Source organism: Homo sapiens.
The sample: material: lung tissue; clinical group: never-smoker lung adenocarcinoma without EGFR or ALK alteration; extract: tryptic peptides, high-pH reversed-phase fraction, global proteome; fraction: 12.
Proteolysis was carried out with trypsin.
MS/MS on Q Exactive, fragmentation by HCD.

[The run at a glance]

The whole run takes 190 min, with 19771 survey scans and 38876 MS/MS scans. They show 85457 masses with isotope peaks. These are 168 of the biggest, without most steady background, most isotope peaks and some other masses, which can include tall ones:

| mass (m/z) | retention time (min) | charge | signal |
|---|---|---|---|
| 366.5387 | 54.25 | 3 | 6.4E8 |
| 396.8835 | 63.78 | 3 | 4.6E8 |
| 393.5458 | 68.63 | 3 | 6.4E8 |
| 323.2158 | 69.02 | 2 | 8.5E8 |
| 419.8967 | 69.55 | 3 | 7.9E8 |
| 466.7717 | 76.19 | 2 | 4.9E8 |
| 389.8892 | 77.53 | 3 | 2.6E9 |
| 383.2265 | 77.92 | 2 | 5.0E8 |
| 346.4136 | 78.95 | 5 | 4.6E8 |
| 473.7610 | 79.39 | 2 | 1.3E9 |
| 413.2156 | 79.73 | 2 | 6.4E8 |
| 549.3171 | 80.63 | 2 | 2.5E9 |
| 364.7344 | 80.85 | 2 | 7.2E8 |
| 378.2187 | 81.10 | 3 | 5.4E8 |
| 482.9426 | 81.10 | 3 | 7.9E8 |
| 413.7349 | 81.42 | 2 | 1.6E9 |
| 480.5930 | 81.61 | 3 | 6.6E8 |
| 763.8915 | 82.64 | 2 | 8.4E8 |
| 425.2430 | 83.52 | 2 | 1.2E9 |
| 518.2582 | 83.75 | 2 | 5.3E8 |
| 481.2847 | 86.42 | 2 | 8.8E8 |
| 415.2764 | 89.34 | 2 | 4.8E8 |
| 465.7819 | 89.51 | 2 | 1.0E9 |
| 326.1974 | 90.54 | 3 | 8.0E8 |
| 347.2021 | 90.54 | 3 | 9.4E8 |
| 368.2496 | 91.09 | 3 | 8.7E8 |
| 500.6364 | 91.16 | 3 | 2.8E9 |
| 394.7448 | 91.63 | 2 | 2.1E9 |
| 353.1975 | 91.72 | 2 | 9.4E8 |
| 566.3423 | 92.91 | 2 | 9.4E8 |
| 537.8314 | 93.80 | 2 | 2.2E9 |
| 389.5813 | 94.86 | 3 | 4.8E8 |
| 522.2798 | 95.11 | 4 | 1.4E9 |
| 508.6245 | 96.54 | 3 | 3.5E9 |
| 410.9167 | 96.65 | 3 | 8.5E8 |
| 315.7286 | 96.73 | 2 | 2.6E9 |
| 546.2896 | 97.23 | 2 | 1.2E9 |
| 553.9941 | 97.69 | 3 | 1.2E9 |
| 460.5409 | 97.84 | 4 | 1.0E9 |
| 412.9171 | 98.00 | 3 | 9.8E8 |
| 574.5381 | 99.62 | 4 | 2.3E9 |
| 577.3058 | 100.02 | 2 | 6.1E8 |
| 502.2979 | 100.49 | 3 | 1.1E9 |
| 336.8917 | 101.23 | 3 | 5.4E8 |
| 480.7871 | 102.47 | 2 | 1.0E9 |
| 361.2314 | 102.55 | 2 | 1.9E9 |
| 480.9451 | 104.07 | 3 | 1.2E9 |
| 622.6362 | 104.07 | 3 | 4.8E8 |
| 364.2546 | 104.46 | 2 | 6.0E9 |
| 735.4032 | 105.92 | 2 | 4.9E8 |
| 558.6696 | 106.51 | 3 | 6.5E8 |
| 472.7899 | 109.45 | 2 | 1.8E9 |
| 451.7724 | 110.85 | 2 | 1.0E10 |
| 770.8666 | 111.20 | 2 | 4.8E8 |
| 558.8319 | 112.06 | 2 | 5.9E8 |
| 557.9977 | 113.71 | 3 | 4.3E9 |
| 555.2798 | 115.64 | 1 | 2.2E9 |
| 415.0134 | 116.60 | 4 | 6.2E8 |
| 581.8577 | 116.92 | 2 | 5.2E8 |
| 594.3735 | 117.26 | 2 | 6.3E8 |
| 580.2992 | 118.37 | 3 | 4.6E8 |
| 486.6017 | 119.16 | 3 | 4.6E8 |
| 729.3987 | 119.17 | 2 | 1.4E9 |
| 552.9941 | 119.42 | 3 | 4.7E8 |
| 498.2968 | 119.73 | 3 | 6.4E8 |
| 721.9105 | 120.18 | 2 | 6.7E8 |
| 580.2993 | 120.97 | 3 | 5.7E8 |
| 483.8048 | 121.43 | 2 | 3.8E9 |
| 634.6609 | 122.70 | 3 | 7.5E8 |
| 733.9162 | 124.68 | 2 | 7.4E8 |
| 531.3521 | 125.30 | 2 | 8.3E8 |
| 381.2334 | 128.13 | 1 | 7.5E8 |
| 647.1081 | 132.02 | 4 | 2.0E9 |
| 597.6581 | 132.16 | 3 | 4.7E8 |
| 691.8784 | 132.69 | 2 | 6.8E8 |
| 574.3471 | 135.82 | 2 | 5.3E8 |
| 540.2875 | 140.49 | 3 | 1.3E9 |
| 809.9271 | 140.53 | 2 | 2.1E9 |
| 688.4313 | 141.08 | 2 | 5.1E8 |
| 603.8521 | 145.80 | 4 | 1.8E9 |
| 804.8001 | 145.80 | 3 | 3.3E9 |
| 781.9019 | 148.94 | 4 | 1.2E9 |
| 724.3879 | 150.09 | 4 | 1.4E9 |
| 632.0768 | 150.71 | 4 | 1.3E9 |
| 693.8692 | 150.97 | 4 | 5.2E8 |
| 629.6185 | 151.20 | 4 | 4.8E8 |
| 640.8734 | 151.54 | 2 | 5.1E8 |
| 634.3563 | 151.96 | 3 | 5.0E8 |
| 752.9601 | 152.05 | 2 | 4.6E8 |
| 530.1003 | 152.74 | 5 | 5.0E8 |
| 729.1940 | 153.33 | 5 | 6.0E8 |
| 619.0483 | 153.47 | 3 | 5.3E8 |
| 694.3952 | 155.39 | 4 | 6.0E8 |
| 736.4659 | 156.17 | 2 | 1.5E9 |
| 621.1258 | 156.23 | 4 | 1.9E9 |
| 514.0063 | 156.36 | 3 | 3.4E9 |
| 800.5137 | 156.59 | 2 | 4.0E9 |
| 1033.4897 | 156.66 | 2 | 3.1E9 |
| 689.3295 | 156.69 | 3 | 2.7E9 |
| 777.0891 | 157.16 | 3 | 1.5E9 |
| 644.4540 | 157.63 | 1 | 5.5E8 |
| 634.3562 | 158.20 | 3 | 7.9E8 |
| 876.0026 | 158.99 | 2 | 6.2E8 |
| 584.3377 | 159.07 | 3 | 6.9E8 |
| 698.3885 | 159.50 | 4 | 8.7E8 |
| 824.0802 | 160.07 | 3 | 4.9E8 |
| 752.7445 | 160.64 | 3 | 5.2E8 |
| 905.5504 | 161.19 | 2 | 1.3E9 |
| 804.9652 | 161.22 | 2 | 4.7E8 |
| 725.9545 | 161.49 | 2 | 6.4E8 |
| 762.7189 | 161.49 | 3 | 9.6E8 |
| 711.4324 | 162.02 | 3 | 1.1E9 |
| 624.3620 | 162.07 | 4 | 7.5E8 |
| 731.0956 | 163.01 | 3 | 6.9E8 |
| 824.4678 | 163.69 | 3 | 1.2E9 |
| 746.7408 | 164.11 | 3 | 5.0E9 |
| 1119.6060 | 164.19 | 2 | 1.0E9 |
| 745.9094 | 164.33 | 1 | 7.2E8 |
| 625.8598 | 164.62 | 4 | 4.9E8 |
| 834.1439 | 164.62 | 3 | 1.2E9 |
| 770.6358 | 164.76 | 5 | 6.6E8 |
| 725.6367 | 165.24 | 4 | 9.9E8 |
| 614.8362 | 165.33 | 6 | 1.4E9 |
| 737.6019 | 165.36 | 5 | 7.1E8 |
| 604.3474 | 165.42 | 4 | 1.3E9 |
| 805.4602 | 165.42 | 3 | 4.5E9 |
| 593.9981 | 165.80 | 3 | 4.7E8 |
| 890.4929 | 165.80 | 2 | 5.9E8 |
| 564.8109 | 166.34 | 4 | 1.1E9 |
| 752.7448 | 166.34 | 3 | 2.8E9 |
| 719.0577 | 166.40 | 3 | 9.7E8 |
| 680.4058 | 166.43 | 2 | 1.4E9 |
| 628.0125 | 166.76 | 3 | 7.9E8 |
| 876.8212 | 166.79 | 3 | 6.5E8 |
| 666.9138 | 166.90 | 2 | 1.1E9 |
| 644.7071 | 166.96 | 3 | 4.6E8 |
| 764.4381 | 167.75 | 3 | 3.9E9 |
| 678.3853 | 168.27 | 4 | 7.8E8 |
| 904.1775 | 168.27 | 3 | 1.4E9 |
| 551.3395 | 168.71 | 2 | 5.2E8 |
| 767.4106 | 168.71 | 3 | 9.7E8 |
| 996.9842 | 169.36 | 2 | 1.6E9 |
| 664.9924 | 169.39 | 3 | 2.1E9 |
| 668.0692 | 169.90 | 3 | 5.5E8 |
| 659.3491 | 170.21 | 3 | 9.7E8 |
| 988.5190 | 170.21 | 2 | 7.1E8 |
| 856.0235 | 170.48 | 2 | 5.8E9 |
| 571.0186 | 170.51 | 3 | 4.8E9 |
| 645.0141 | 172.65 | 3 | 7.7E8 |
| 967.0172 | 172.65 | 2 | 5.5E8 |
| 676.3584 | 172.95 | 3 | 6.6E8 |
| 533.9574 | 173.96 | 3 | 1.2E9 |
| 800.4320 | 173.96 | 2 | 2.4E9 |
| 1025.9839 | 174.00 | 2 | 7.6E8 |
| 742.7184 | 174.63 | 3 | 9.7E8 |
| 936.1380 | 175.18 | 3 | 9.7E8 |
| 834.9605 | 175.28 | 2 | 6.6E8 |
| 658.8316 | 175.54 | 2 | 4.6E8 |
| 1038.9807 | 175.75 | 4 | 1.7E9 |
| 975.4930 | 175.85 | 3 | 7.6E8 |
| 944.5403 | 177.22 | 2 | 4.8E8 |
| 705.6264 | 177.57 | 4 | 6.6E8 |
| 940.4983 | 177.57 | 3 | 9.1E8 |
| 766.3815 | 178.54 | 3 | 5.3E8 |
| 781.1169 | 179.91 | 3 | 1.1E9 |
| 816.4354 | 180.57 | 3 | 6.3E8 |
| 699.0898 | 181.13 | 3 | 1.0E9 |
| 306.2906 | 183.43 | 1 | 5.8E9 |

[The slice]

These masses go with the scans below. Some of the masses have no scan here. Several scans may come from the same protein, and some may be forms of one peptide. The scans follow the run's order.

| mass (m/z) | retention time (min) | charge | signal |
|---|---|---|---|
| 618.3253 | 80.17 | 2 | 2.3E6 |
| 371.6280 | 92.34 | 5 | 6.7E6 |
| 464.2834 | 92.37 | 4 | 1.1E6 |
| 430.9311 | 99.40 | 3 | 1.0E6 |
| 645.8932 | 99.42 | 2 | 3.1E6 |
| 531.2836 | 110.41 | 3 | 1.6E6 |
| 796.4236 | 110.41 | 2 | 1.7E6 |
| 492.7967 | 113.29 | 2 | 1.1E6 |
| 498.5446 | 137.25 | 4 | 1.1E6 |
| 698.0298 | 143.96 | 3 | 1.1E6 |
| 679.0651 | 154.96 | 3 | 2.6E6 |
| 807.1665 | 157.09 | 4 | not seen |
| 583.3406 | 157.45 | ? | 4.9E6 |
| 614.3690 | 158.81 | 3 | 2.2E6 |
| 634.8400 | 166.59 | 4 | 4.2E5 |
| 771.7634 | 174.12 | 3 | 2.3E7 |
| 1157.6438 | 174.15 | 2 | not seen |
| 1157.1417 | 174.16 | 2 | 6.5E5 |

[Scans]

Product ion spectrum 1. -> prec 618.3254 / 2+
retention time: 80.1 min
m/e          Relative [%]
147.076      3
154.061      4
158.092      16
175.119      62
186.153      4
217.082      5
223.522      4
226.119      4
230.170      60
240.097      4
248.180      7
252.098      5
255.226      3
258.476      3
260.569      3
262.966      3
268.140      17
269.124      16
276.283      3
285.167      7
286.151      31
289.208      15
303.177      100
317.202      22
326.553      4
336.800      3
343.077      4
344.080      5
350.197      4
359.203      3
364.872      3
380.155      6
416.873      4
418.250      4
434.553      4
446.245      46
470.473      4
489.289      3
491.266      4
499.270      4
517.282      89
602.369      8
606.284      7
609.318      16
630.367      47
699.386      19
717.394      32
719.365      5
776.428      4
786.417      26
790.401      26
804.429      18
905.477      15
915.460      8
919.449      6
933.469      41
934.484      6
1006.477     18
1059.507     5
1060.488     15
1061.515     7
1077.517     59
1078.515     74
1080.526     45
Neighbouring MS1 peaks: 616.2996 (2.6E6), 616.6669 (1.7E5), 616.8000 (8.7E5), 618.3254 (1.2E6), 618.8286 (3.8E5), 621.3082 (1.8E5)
Fragment ions: [(175.119, "y1 +R"), (303.177, "y2 +Q"), (606.284, "y5 +SSE"), (719.365, "y6 +I"), (790.401, "y7 +A"), (919.449, "y8 +E"), (317.202, "b1 +[+229.1629]-S"), (446.245, "b2 +E"), (517.282, "b3 +A"), (630.367, "b4 +I"), (717.394, "b5 +S"), (804.429, "b6 +S"), (933.469, "b7 +E"), (158.092, "y1-NH3"), (285.167, "y2-H2O"), (286.151, "y2-NH3"), (499.270, "b3-H2O"), (699.386, "b5-H2O"), (786.417, "b6-H2O"), (915.460, "b7-H2O"), (289.208, "a1"), (418.250, "a2"), (489.289, "a3"), (602.369, "a4"), (905.477, "a7"), (609.318, "p-H2O++"), (217.082, "int(SE)"), (230.170, "cleaved tag")]
Peptide call: [+229.1629]-SEAISSEQR (high, 99%)

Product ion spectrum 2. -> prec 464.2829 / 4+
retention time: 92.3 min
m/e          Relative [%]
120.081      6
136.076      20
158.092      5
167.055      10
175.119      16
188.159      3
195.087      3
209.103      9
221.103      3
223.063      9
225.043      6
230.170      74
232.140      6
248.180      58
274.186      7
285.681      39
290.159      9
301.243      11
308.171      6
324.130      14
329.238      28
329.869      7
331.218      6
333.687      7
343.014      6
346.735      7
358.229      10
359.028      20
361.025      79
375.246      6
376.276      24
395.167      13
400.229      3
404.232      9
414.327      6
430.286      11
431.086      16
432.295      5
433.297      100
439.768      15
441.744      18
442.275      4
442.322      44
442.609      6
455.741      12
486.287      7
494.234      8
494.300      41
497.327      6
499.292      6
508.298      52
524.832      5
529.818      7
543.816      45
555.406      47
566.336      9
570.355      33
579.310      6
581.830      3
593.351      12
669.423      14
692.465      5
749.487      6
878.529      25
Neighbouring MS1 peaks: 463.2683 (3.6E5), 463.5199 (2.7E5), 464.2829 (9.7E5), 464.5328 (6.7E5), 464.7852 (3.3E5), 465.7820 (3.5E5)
Fragment ions: [(376.276, "y1 +K[+229.1629]"), (433.297, "y2 +G"), (570.355, "y3 +H"), (285.681, "y3++"), (669.423, "y4 +V"), (581.830, "y9++"), (329.238, "b1 +[+229.1629]-V"), (442.322, "b2 +I"), (555.406, "b3 +L"), (692.465, "b4 +H"), (346.735, "b4++"), (749.487, "b5 +G"), (375.246, "b5++"), (878.529, "b6 +E"), (439.768, "b6++"), (508.298, "b7++ +H"), (543.816, "b8++ +A"), (593.351, "b9++ +V"), (499.292, "b7-H2O++"), (301.243, "a1"), (414.327, "a2"), (195.087, "int(HG)"), (209.103, "int(HA)"), (308.171, "int(LHG)"), (324.130, "int(HGE)"), (395.167, "int(GEHA)"), (230.170, "cleaved tag")]
Peptide call: [+229.1629]-VILHGEHAVVHGK[+229.1629] (high, 99%)

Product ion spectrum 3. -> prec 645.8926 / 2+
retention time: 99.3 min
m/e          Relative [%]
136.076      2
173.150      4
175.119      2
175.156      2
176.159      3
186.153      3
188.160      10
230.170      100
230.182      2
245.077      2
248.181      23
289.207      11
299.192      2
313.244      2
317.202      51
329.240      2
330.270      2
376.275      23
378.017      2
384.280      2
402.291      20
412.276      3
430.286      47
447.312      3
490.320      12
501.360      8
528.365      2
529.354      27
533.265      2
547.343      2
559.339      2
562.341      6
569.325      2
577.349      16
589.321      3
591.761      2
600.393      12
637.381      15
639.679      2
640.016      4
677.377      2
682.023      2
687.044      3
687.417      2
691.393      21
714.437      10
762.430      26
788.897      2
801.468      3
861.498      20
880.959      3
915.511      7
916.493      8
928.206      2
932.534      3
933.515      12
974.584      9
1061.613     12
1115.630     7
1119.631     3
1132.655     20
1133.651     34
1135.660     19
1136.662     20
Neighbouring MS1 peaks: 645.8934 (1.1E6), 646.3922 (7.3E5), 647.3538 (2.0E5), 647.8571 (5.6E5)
Fragment ions: [(376.275, "y1 +K[+229.1629]"), (490.320, "y2 +N"), (577.349, "y3 +S"), (691.393, "y4 +N"), (762.430, "y5 +A"), (861.498, "y6 +V"), (974.584, "y7 +I"), (317.202, "b1 +[+229.1629]-S"), (430.286, "b2 +I"), (529.354, "b3 +V"), (600.393, "b4 +A"), (714.437, "b5 +N"), (801.468, "b6 +S"), (915.511, "b7 +N"), (559.339, "y3-H2O"), (412.276, "b2-H2O"), (289.207, "a1"), (402.291, "a2"), (501.360, "a3"), (637.381, "p-NH3++"), (230.170, "cleaved tag")]
Peptide call: [+229.1629]-SIVANSNK[+229.1629] (high, 99%)

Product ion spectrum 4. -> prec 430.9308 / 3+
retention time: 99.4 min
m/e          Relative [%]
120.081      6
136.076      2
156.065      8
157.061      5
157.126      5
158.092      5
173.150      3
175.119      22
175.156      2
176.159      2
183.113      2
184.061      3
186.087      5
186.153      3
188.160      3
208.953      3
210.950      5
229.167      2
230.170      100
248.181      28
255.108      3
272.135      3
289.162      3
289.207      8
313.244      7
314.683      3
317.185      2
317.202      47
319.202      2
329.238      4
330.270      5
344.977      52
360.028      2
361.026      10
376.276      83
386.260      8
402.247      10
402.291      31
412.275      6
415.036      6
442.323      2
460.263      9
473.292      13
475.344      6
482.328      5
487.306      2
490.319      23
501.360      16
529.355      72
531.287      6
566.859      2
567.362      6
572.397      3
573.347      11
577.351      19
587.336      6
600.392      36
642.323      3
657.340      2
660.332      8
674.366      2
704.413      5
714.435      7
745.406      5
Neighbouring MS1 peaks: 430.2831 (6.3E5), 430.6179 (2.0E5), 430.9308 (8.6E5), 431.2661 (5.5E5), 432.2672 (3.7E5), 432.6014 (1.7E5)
The same neutral mass as scan 3, at another charge and at about the same time. The peaks in common include scan 3's b1, b3, b4, b5, y1, y2 and y3.
Fragment ions: [(376.276, "y1 +K[+229.1629]"), (490.319, "y2 +N"), (577.351, "y3 +S"), (317.202, "b1 +[+229.1629]-S"), (529.355, "b3 +IV"), (600.392, "b4 +A"), (714.435, "b5 +N"), (473.292, "y2-NH3"), (674.366, "y4-NH3"), (745.406, "y5-NH3"), (412.275, "b2-H2O"), (289.207, "a1"), (402.291, "a2"), (501.360, "a3"), (572.397, "a4"), (158.092, "int(AN-CO)"), (186.087, "int(AN)"), (230.170, "cleaved tag")]
Peptide call: [+229.1629]-SIVANSNK[+229.1629] (high, 99%)

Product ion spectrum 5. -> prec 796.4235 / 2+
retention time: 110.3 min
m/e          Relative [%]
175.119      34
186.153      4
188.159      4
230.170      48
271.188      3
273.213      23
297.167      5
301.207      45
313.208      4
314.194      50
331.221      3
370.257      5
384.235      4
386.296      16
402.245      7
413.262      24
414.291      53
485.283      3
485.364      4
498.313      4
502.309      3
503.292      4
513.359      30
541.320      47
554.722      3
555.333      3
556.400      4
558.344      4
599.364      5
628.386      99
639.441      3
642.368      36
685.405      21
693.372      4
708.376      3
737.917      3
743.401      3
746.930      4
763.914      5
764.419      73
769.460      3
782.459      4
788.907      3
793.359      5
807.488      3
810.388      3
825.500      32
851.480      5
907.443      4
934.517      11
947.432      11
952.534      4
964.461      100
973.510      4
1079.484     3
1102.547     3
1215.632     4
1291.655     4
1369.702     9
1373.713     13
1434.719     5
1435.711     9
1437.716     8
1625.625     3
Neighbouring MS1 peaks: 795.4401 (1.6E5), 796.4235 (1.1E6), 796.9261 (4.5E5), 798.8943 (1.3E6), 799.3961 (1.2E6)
Fragment ions: [(175.119, "y1 +R"), (331.221, "y2 +R"), (558.344, "y4 +QV"), (810.388, "y6 +C[+47.9847]T"), (907.443, "y7 +P"), (964.461, "y8 +G"), (1079.484, "y9 +D"), (301.207, "b1 +[+229.1629]-A"), (414.291, "b2 +L"), (513.359, "b3 +V"), (628.386, "b4 +D"), (685.405, "b5 +G"), (782.459, "b6 +P"), (313.208, "y2-H2O"), (314.194, "y2-NH3"), (413.262, "y3-NH3"), (541.320, "y4-NH3"), (642.368, "y5-NH3"), (793.359, "y6-NH3"), (947.432, "y8-NH3"), (273.213, "a1"), (386.296, "a2"), (485.364, "a3"), (384.235, "int(QVR)"), (485.283, "int(TQVR)"), (230.170, "cleaved tag")]
Peptide call: [+229.1629]-ALVDGPC[+47.9847]TQVRR (fairly high, 90%)

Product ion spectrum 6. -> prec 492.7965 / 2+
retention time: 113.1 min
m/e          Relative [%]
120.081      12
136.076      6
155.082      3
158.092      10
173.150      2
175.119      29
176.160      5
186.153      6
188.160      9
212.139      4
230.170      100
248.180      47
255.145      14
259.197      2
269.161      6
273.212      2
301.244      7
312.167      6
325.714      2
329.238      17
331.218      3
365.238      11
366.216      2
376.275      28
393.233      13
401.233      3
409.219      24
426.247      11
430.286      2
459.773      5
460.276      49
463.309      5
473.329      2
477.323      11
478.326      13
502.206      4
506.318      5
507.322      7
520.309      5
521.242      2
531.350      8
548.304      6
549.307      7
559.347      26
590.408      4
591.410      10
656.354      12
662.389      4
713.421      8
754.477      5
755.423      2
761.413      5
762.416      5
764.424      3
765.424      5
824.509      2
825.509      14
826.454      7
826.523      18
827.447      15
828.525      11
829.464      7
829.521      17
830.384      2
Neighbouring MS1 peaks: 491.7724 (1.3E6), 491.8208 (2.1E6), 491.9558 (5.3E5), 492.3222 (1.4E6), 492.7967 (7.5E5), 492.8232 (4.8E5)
Fragment ions: [(175.119, "y1 +R"), (426.247, "y4 +PGP"), (656.354, "y6 +MV"), (329.238, "b1 +[+229.1629]-V"), (460.276, "b2 +M"), (559.347, "b3 +V"), (713.421, "b5 +PG"), (158.092, "y1-NH3"), (255.145, "y2-NH3"), (312.167, "y3-NH3"), (409.219, "y4-NH3"), (301.244, "a1"), (531.350, "a3"), (230.170, "cleaved tag")]
Peptide call: [+229.1629]-VMVPGPR (fairly high, 90%)

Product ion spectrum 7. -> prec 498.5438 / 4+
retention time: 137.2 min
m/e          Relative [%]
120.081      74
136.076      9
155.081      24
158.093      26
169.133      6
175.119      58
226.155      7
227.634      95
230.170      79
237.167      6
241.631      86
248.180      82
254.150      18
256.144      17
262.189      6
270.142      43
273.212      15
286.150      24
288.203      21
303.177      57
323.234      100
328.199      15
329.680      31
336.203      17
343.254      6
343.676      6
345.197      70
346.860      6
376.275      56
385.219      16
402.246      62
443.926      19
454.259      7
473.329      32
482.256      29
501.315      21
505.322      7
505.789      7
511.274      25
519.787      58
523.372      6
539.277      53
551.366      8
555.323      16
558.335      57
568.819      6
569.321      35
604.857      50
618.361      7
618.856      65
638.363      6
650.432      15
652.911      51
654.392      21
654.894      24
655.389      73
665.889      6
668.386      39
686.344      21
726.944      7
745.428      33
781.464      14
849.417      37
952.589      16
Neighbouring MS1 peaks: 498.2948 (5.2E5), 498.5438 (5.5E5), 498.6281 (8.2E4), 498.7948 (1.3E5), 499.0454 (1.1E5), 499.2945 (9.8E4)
Fragment ions: [(175.119, "y1 +R"), (303.177, "y3 +GA"), (402.246, "y4 +V"), (501.315, "y5 +V"), (558.335, "y6 +G"), (655.389, "y7 +P"), (328.199, "y7++"), (952.589, "y10 +VVV"), (652.911, "y13++ +PVR"), (345.197, "b1 +[+229.1629]-D"), (482.256, "b2 +H"), (241.631, "b2++"), (539.277, "b3 +G"), (270.142, "b3++"), (686.344, "b4 +F"), (343.676, "b4++"), (519.787, "b7++ +PVR"), (346.860, "b7+++"), (569.321, "b8++ +V"), (618.856, "b9++ +V"), (668.386, "b10++ +V"), (745.428, "b12++ +PG"), (158.093, "y1-NH3"), (286.150, "y3-NH3"), (385.219, "y4-NH3"), (638.363, "y7-NH3"), (454.259, "a2"), (155.081, "int(PG)"), (254.150, "int(VPG)"), (551.366, "int(PVRVV)"), (650.432, "int(PVRVVV)"), (120.081, "imm. F"), (230.170, "cleaved tag")]
Peptide call: [+229.1629]-DHGFPVRVVVPGVVGAR as its M+1 isotope (high, 99%)

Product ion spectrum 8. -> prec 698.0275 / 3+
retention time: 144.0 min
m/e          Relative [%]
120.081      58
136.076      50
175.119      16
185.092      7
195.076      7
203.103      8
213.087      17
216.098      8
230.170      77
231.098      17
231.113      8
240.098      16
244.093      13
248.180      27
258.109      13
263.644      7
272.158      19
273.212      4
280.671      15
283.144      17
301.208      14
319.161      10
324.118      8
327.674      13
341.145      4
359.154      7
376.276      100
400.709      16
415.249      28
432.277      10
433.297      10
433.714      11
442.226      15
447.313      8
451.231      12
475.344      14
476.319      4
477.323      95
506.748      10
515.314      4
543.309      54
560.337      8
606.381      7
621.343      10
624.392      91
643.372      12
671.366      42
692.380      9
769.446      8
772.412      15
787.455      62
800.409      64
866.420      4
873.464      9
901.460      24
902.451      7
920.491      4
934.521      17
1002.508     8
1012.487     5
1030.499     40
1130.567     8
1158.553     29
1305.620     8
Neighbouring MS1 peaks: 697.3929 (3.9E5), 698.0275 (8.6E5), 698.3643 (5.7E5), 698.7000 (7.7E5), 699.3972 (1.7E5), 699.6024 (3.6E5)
Fragment ions: [(376.276, "y1 +K[+229.1629]"), (477.323, "y2 +T"), (624.392, "y3 +F"), (787.455, "y4 +Y"), (934.521, "y5 +F"), (301.208, "b1 +[+229.1629]-A"), (415.249, "b2 +N"), (543.309, "b3 +Q"), (671.366, "b4 +Q"), (800.409, "b5 +E"), (901.460, "b6 +T"), (1030.499, "b7 +E"), (1158.553, "b8 +Q"), (1305.620, "b9 +F"), (606.381, "y3-H2O"), (769.446, "y4-H2O"), (1012.487, "b7-H2O"), (273.212, "a1"), (515.314, "a3"), (643.372, "a4"), (772.412, "a5"), (873.464, "a6"), (1002.508, "a7"), (1130.567, "a8"), (203.103, "int(ET-CO)"), (213.087, "int(ET-H2O)"), (231.098, "int(ET)"), (240.098, "int(QE-H2O)"), (258.109, "int(QE)"), (341.145, "int(QET-H2O)"), (359.154, "int(QET)"), (120.081, "imm. F"), (136.076, "imm. Y"), (230.170, "cleaved tag")]
Peptide call: [+229.1629]-ANQQETEQFYFTK[+229.1629] (high, 99%)

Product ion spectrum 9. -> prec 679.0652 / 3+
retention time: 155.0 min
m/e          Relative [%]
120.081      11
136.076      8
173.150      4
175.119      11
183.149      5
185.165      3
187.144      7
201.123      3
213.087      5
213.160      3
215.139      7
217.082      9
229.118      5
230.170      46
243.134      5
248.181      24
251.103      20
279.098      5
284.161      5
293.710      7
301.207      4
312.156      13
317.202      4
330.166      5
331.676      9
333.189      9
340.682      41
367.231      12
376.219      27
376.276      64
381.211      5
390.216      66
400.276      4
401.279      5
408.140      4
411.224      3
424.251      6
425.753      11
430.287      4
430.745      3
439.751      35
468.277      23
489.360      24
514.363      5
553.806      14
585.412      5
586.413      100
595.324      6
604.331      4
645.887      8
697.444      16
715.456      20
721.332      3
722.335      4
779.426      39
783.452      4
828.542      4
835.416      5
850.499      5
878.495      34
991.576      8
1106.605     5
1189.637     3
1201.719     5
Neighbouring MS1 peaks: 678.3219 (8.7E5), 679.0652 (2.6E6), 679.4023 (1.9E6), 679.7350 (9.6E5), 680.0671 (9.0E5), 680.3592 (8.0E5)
Fragment ions: [(376.276, "y1 +K[+229.1629]"), (489.360, "y2 +L"), (586.413, "y3 +P"), (293.710, "y3++"), (715.456, "y4 +E"), (828.542, "y5 +L"), (367.231, "b1 +[+229.1629]-H"), (468.277, "b2 +T"), (340.682, "b4++ +PD"), (779.426, "b5 +V"), (390.216, "b5++"), (878.495, "b6 +V"), (439.751, "b6++"), (991.576, "b7 +L"), (1106.605, "b8 +D"), (553.806, "b8++"), (604.331, "b9++ +T"), (697.444, "y4-H2O"), (331.676, "b4-H2O++"), (381.211, "b5-H2O++"), (430.745, "b6-H2O++"), (1189.637, "b9-H2O"), (595.324, "b9-H2O++"), (850.499, "a6"), (185.165, "int(VL-CO)"), (187.144, "int(TL-CO)"), (201.123, "int(LD-CO)"), (213.087, "int(PD)"), (213.160, "int(VL)"), (215.139, "int(TL)"), (217.082, "int(DT)"), (229.118, "int(LD)"), (243.134, "int(LE)"), (312.156, "int(PDV)"), (330.166, "int(LDT)"), (411.224, "int(PDVV)"), (230.170, "cleaved tag")]
Peptide call: [+229.1629]-HTPDVVLDTLEPLK[+229.1629] (high, 99%)

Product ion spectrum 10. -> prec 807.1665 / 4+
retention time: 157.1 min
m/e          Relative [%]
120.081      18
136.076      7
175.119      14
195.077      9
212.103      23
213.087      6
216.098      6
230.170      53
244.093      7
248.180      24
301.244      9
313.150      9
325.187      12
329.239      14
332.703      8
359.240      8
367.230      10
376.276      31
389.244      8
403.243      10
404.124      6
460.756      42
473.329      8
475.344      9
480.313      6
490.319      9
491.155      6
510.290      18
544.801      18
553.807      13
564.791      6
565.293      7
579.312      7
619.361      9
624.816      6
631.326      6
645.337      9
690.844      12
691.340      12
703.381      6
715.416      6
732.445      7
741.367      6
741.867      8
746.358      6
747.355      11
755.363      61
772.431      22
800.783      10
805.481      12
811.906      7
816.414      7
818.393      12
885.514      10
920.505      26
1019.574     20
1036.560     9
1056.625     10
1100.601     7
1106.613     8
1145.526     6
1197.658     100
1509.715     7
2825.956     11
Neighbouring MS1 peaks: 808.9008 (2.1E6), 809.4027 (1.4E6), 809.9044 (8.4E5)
Fragment ions: [(175.119, "y1 +R"), (359.240, "y3 +AL"), (715.416, "y6 +NLE"), (772.431, "y7 +G"), (885.514, "y8 +I"), (1100.601, "y10 +SQ"), (1197.658, "y11 +P"), (367.230, "b1 +[+229.1629]-H"), (480.313, "b2 +L"), (805.481, "b5-CH4SO"), (920.505, "b6-CH4SO"), (1019.574, "b7-CH4SO"), (1509.715, "b11-CH4SO"), (313.150, "int(PSQ)"), (404.124, "int(C[+57.0215]NE)"), (491.155, "int(SC[+57.0215]NE)"), (230.170, "cleaved tag")]
Peptide call: [+229.1629]-HLM[+15.9949]ELDVSC[+57.0215]NEIQTIPSQIGNLEALR (fairly high, 90%)

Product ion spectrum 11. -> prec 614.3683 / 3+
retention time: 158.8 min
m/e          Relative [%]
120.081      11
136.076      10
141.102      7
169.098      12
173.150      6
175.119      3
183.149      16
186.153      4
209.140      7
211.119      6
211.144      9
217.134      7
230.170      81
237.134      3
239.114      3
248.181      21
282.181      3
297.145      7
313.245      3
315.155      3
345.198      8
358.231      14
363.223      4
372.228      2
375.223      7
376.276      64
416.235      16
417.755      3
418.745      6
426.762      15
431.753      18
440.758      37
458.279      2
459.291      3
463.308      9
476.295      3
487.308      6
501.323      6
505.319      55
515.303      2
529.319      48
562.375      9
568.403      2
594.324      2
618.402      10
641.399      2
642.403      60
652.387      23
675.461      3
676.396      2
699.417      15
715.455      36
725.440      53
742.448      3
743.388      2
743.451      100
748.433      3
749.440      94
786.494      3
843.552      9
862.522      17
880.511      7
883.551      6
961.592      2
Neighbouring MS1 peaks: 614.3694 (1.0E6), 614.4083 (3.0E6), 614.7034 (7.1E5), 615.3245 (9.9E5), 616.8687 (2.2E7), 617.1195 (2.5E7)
Fragment ions: [(376.276, "y1 +K[+229.1629]"), (505.319, "y2 +E"), (652.387, "y3 +F"), (749.440, "y4 +P"), (375.223, "y4++"), (862.522, "y5 +L"), (961.592, "y6 +V"), (345.198, "b1 +[+229.1629]-D"), (416.235, "b2 +A"), (529.319, "b3 +L"), (642.403, "b4 +I"), (743.451, "b5 +T"), (880.511, "b6 +H"), (440.758, "b6++"), (487.308, "y2-H2O"), (725.440, "b5-H2O"), (431.753, "b6-H2O++"), (501.323, "a3"), (715.455, "a5"), (183.149, "int(LP-CO)"), (209.140, "int(HV-CO)"), (211.119, "int(TH-CO)"), (211.144, "int(LP)"), (237.134, "int(HV)"), (239.114, "int(TH)"), (120.081, "imm. F"), (230.170, "cleaved tag")]
Peptide call: [+229.1629]-DALITHVLPFEK[+229.1629] (high, 99%)

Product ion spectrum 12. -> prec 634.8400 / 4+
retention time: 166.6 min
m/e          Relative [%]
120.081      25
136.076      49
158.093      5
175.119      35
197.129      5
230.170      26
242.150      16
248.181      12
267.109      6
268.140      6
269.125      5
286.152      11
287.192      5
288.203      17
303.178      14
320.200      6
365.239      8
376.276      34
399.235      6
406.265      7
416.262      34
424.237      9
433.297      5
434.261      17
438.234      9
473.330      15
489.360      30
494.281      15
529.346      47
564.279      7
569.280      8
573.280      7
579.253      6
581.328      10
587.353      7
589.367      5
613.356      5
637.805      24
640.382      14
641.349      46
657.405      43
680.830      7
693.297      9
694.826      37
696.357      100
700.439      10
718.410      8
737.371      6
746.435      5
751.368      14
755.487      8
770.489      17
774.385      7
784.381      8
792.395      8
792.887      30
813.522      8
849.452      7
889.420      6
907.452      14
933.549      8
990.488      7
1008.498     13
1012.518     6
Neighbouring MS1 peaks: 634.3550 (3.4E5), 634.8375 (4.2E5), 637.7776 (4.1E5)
Fragment ions: [(175.119, "y1 +R"), (303.178, "y2 +Q"), (416.262, "y3 +L"), (529.346, "y4 +L"), (657.405, "y5 +Q"), (770.489, "y6 +L"), (933.549, "y7 +Y"), (287.192, "b1 +[+229.1629]-G"), (434.261, "b2 +F"), (581.328, "b3 +F"), (696.357, "b4 +D"), (907.452, "b6 +PN"), (1008.498, "b7 +T"), (573.280, "b8++ +H"), (637.805, "b9++ +E"), (694.826, "b10++ +N"), (751.368, "b11++ +L"), (158.093, "y1-NH3"), (286.152, "y2-NH3"), (399.235, "y3-NH3"), (640.382, "y5-NH3"), (990.488, "b7-H2O"), (564.279, "b8-H2O++"), (792.887, "b12-H2O++"), (406.265, "a2"), (242.150, "int(LQ)"), (267.109, "int(HE)"), (579.253, "int(PNTHE)"), (693.297, "int(PNTHEN)"), (120.081, "imm. F"), (136.076, "imm. Y"), (230.170, "cleaved tag")]
Peptide call: [+229.1629]-GFFDPNTHENLTYLQLLQR as its M+1 isotope (fairly high, 90%)

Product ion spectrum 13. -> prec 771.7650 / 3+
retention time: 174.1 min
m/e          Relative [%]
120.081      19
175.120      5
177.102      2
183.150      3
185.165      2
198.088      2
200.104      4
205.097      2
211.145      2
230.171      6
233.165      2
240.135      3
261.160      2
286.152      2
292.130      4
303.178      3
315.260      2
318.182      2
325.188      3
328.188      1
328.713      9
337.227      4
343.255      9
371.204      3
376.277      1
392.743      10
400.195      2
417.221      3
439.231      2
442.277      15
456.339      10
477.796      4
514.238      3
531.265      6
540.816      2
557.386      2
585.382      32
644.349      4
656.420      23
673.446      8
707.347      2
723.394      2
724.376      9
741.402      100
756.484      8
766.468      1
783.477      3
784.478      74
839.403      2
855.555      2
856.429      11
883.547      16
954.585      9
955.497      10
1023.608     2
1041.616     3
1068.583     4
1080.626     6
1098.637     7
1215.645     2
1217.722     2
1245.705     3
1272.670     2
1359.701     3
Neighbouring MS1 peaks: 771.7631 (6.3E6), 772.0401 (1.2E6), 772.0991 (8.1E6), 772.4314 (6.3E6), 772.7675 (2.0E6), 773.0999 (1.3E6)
Fragment ions: [(175.120, "y1 +R"), (303.178, "y2 +Q"), (417.221, "y3 +N"), (531.265, "y4 +N"), (644.349, "y5 +L"), (741.402, "y6 +P"), (371.204, "y6++"), (856.429, "y7 +D"), (955.497, "y8 +V"), (1068.583, "y9 +L"), (1215.645, "y10 +F"), (1272.670, "y11 +G"), (1359.701, "y12 +S"), (343.255, "b1 +[+229.1629]-L"), (456.339, "b2 +L"), (585.382, "b3 +E"), (656.420, "b4 +A"), (784.478, "b5 +Q"), (883.547, "b6 +V"), (954.585, "b7 +A"), (1041.616, "b8 +S"), (1098.637, "b9 +G"), (1245.705, "b10 +F"), (286.152, "y2-NH3"), (400.195, "y3-NH3"), (514.238, "y4-NH3"), (724.376, "y6-NH3"), (839.403, "y7-NH3"), (766.468, "b5-H2O"), (1023.608, "b8-H2O"), (1080.626, "b9-H2O"), (315.260, "a1"), (557.386, "a3"), (756.484, "a5"), (855.555, "a6"), (177.102, "int(GF-CO)"), (183.150, "int(PL-CO)"), (200.104, "int(AQ)"), (205.097, "int(GF)"), (211.145, "int(PL)"), (233.165, "int(FL-CO)"), (261.160, "int(FL)"), (292.130, "int(SGF)"), (318.182, "int(GFL)"), (325.188, "int(PLN)"), (328.188, "int(LVD)"), (439.231, "int(PLNN)"), (120.081, "imm. F"), (230.171, "cleaved tag")]
Peptide call: [+229.1629]-LLEAQVASGFLVDPLNNQR (high, 99%)

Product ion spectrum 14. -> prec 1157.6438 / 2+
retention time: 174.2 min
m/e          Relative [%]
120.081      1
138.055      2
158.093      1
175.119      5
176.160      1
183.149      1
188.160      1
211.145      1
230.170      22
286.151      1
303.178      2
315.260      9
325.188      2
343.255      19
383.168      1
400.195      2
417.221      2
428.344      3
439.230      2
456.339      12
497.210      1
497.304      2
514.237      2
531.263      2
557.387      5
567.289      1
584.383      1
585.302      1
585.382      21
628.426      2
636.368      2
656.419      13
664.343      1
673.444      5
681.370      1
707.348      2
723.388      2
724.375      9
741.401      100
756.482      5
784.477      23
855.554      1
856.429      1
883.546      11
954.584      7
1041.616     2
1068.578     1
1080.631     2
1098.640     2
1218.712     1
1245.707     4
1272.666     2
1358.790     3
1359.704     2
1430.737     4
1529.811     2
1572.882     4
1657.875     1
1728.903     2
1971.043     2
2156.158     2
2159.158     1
Fragment ions: [(175.119, "y1 +R"), (303.178, "y2 +Q"), (417.221, "y3 +N"), (531.263, "y4 +N"), (741.401, "y6 +PL"), (856.429, "y7 +D"), (1068.578, "y9 +LV"), (1272.666, "y11 +GF"), (1359.704, "y12 +S"), (1430.737, "y13 +A"), (1529.811, "y14 +V"), (1657.875, "y15 +Q"), (1728.903, "y16 +A"), (1971.043, "y18 +LE"), (343.255, "b1 +[+229.1629]-L"), (456.339, "b2 +L"), (585.382, "b3 +E"), (656.419, "b4 +A"), (784.477, "b5 +Q"), (883.546, "b6 +V"), (954.584, "b7 +A"), (1041.616, "b8 +S"), (1098.640, "b9 +G"), (1245.707, "b10 +F"), (1358.790, "b11 +L"), (1572.882, "b13 +VD"), (158.093, "y1-NH3"), (286.151, "y2-NH3"), (400.195, "y3-NH3"), (514.237, "y4-NH3"), (724.375, "y6-NH3"), (1080.631, "b9-H2O"), (315.260, "a1"), (428.344, "a2"), (557.387, "a3"), (628.426, "a4"), (756.482, "a5"), (855.554, "a6"), (183.149, "int(PL-CO)"), (211.145, "int(PL)"), (325.188, "int(PLN)"), (439.230, "int(PLNN)"), (567.289, "int(PLNNQ)"), (120.081, "imm. F"), (230.170, "cleaved tag")]
Peptide call: [+229.1629]-LLEAQVASGFLVDPLNNQR as its M+1 isotope (high, 99%)

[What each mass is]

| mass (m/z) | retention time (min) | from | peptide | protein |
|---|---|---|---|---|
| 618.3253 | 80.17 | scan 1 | [+229.1629]-SEAISSEQR | EPPK1 |
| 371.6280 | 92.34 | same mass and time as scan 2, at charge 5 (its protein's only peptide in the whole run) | [+229.1629]-VILHGEHAVVHGK[+229.1629] | MVK (rests on one peptide) |
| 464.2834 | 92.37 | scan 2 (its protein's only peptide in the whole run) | [+229.1629]-VILHGEHAVVHGK[+229.1629] | MVK (rests on one peptide) |
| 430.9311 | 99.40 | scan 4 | [+229.1629]-SIVANSNK[+229.1629] | WASHC5 |
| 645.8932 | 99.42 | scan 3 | [+229.1629]-SIVANSNK[+229.1629] | WASHC5 |
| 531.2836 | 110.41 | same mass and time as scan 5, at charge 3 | [+229.1629]-ALVDGPC[+47.9847]TQVRR | RPL14 |
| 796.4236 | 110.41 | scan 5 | [+229.1629]-ALVDGPC[+47.9847]TQVRR | RPL14 |
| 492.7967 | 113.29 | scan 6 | [+229.1629]-VMVPGPR | EPPK1 |
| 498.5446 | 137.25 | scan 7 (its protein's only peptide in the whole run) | [+229.1629]-DHGFPVRVVVPGVVGAR as its M+1 isotope | SUOX (rests on one peptide) |
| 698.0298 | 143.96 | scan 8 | [+229.1629]-ANQQETEQFYFTK[+229.1629] | SRGAP2 |
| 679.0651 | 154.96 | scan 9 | [+229.1629]-HTPDVVLDTLEPLK[+229.1629] | SRGAP2 |
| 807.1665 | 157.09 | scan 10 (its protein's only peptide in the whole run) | [+229.1629]-HLM[+15.9949]ELDVSC[+57.0215]NEIQTIPSQIGNLEALR | LRCH3 (rests on one peptide) |
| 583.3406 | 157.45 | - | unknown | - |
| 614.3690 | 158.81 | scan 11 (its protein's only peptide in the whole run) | [+229.1629]-DALITHVLPFEK[+229.1629] | ADH1B (or a close relative) (rests on one peptide) |
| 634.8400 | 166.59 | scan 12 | [+229.1629]-GFFDPNTHENLTYLQLLQR as its M+1 isotope | EPPK1 |
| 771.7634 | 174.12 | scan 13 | [+229.1629]-LLEAQVASGFLVDPLNNQR | EPPK1 |
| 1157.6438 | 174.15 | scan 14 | [+229.1629]-LLEAQVASGFLVDPLNNQR as its M+1 isotope | EPPK1 |
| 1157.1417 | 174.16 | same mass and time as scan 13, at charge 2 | [+229.1629]-LLEAQVASGFLVDPLNNQR | EPPK1 |

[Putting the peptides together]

- Scans 1, 6, 12, 13 and 14: 4 peptides of Epiplakin (EPPK1, P58107). These scans cover residues 516-524, 1194-1200, 1279-1297 and 5053-5071 of its 5088 residues.
- Scans 8 and 9: 2 peptides of SLIT-ROBO Rho GTPase-activating protein 2 (SRGAP2, O75044). These scans cover residues 441-453 and 968-981 of its 1071 residues.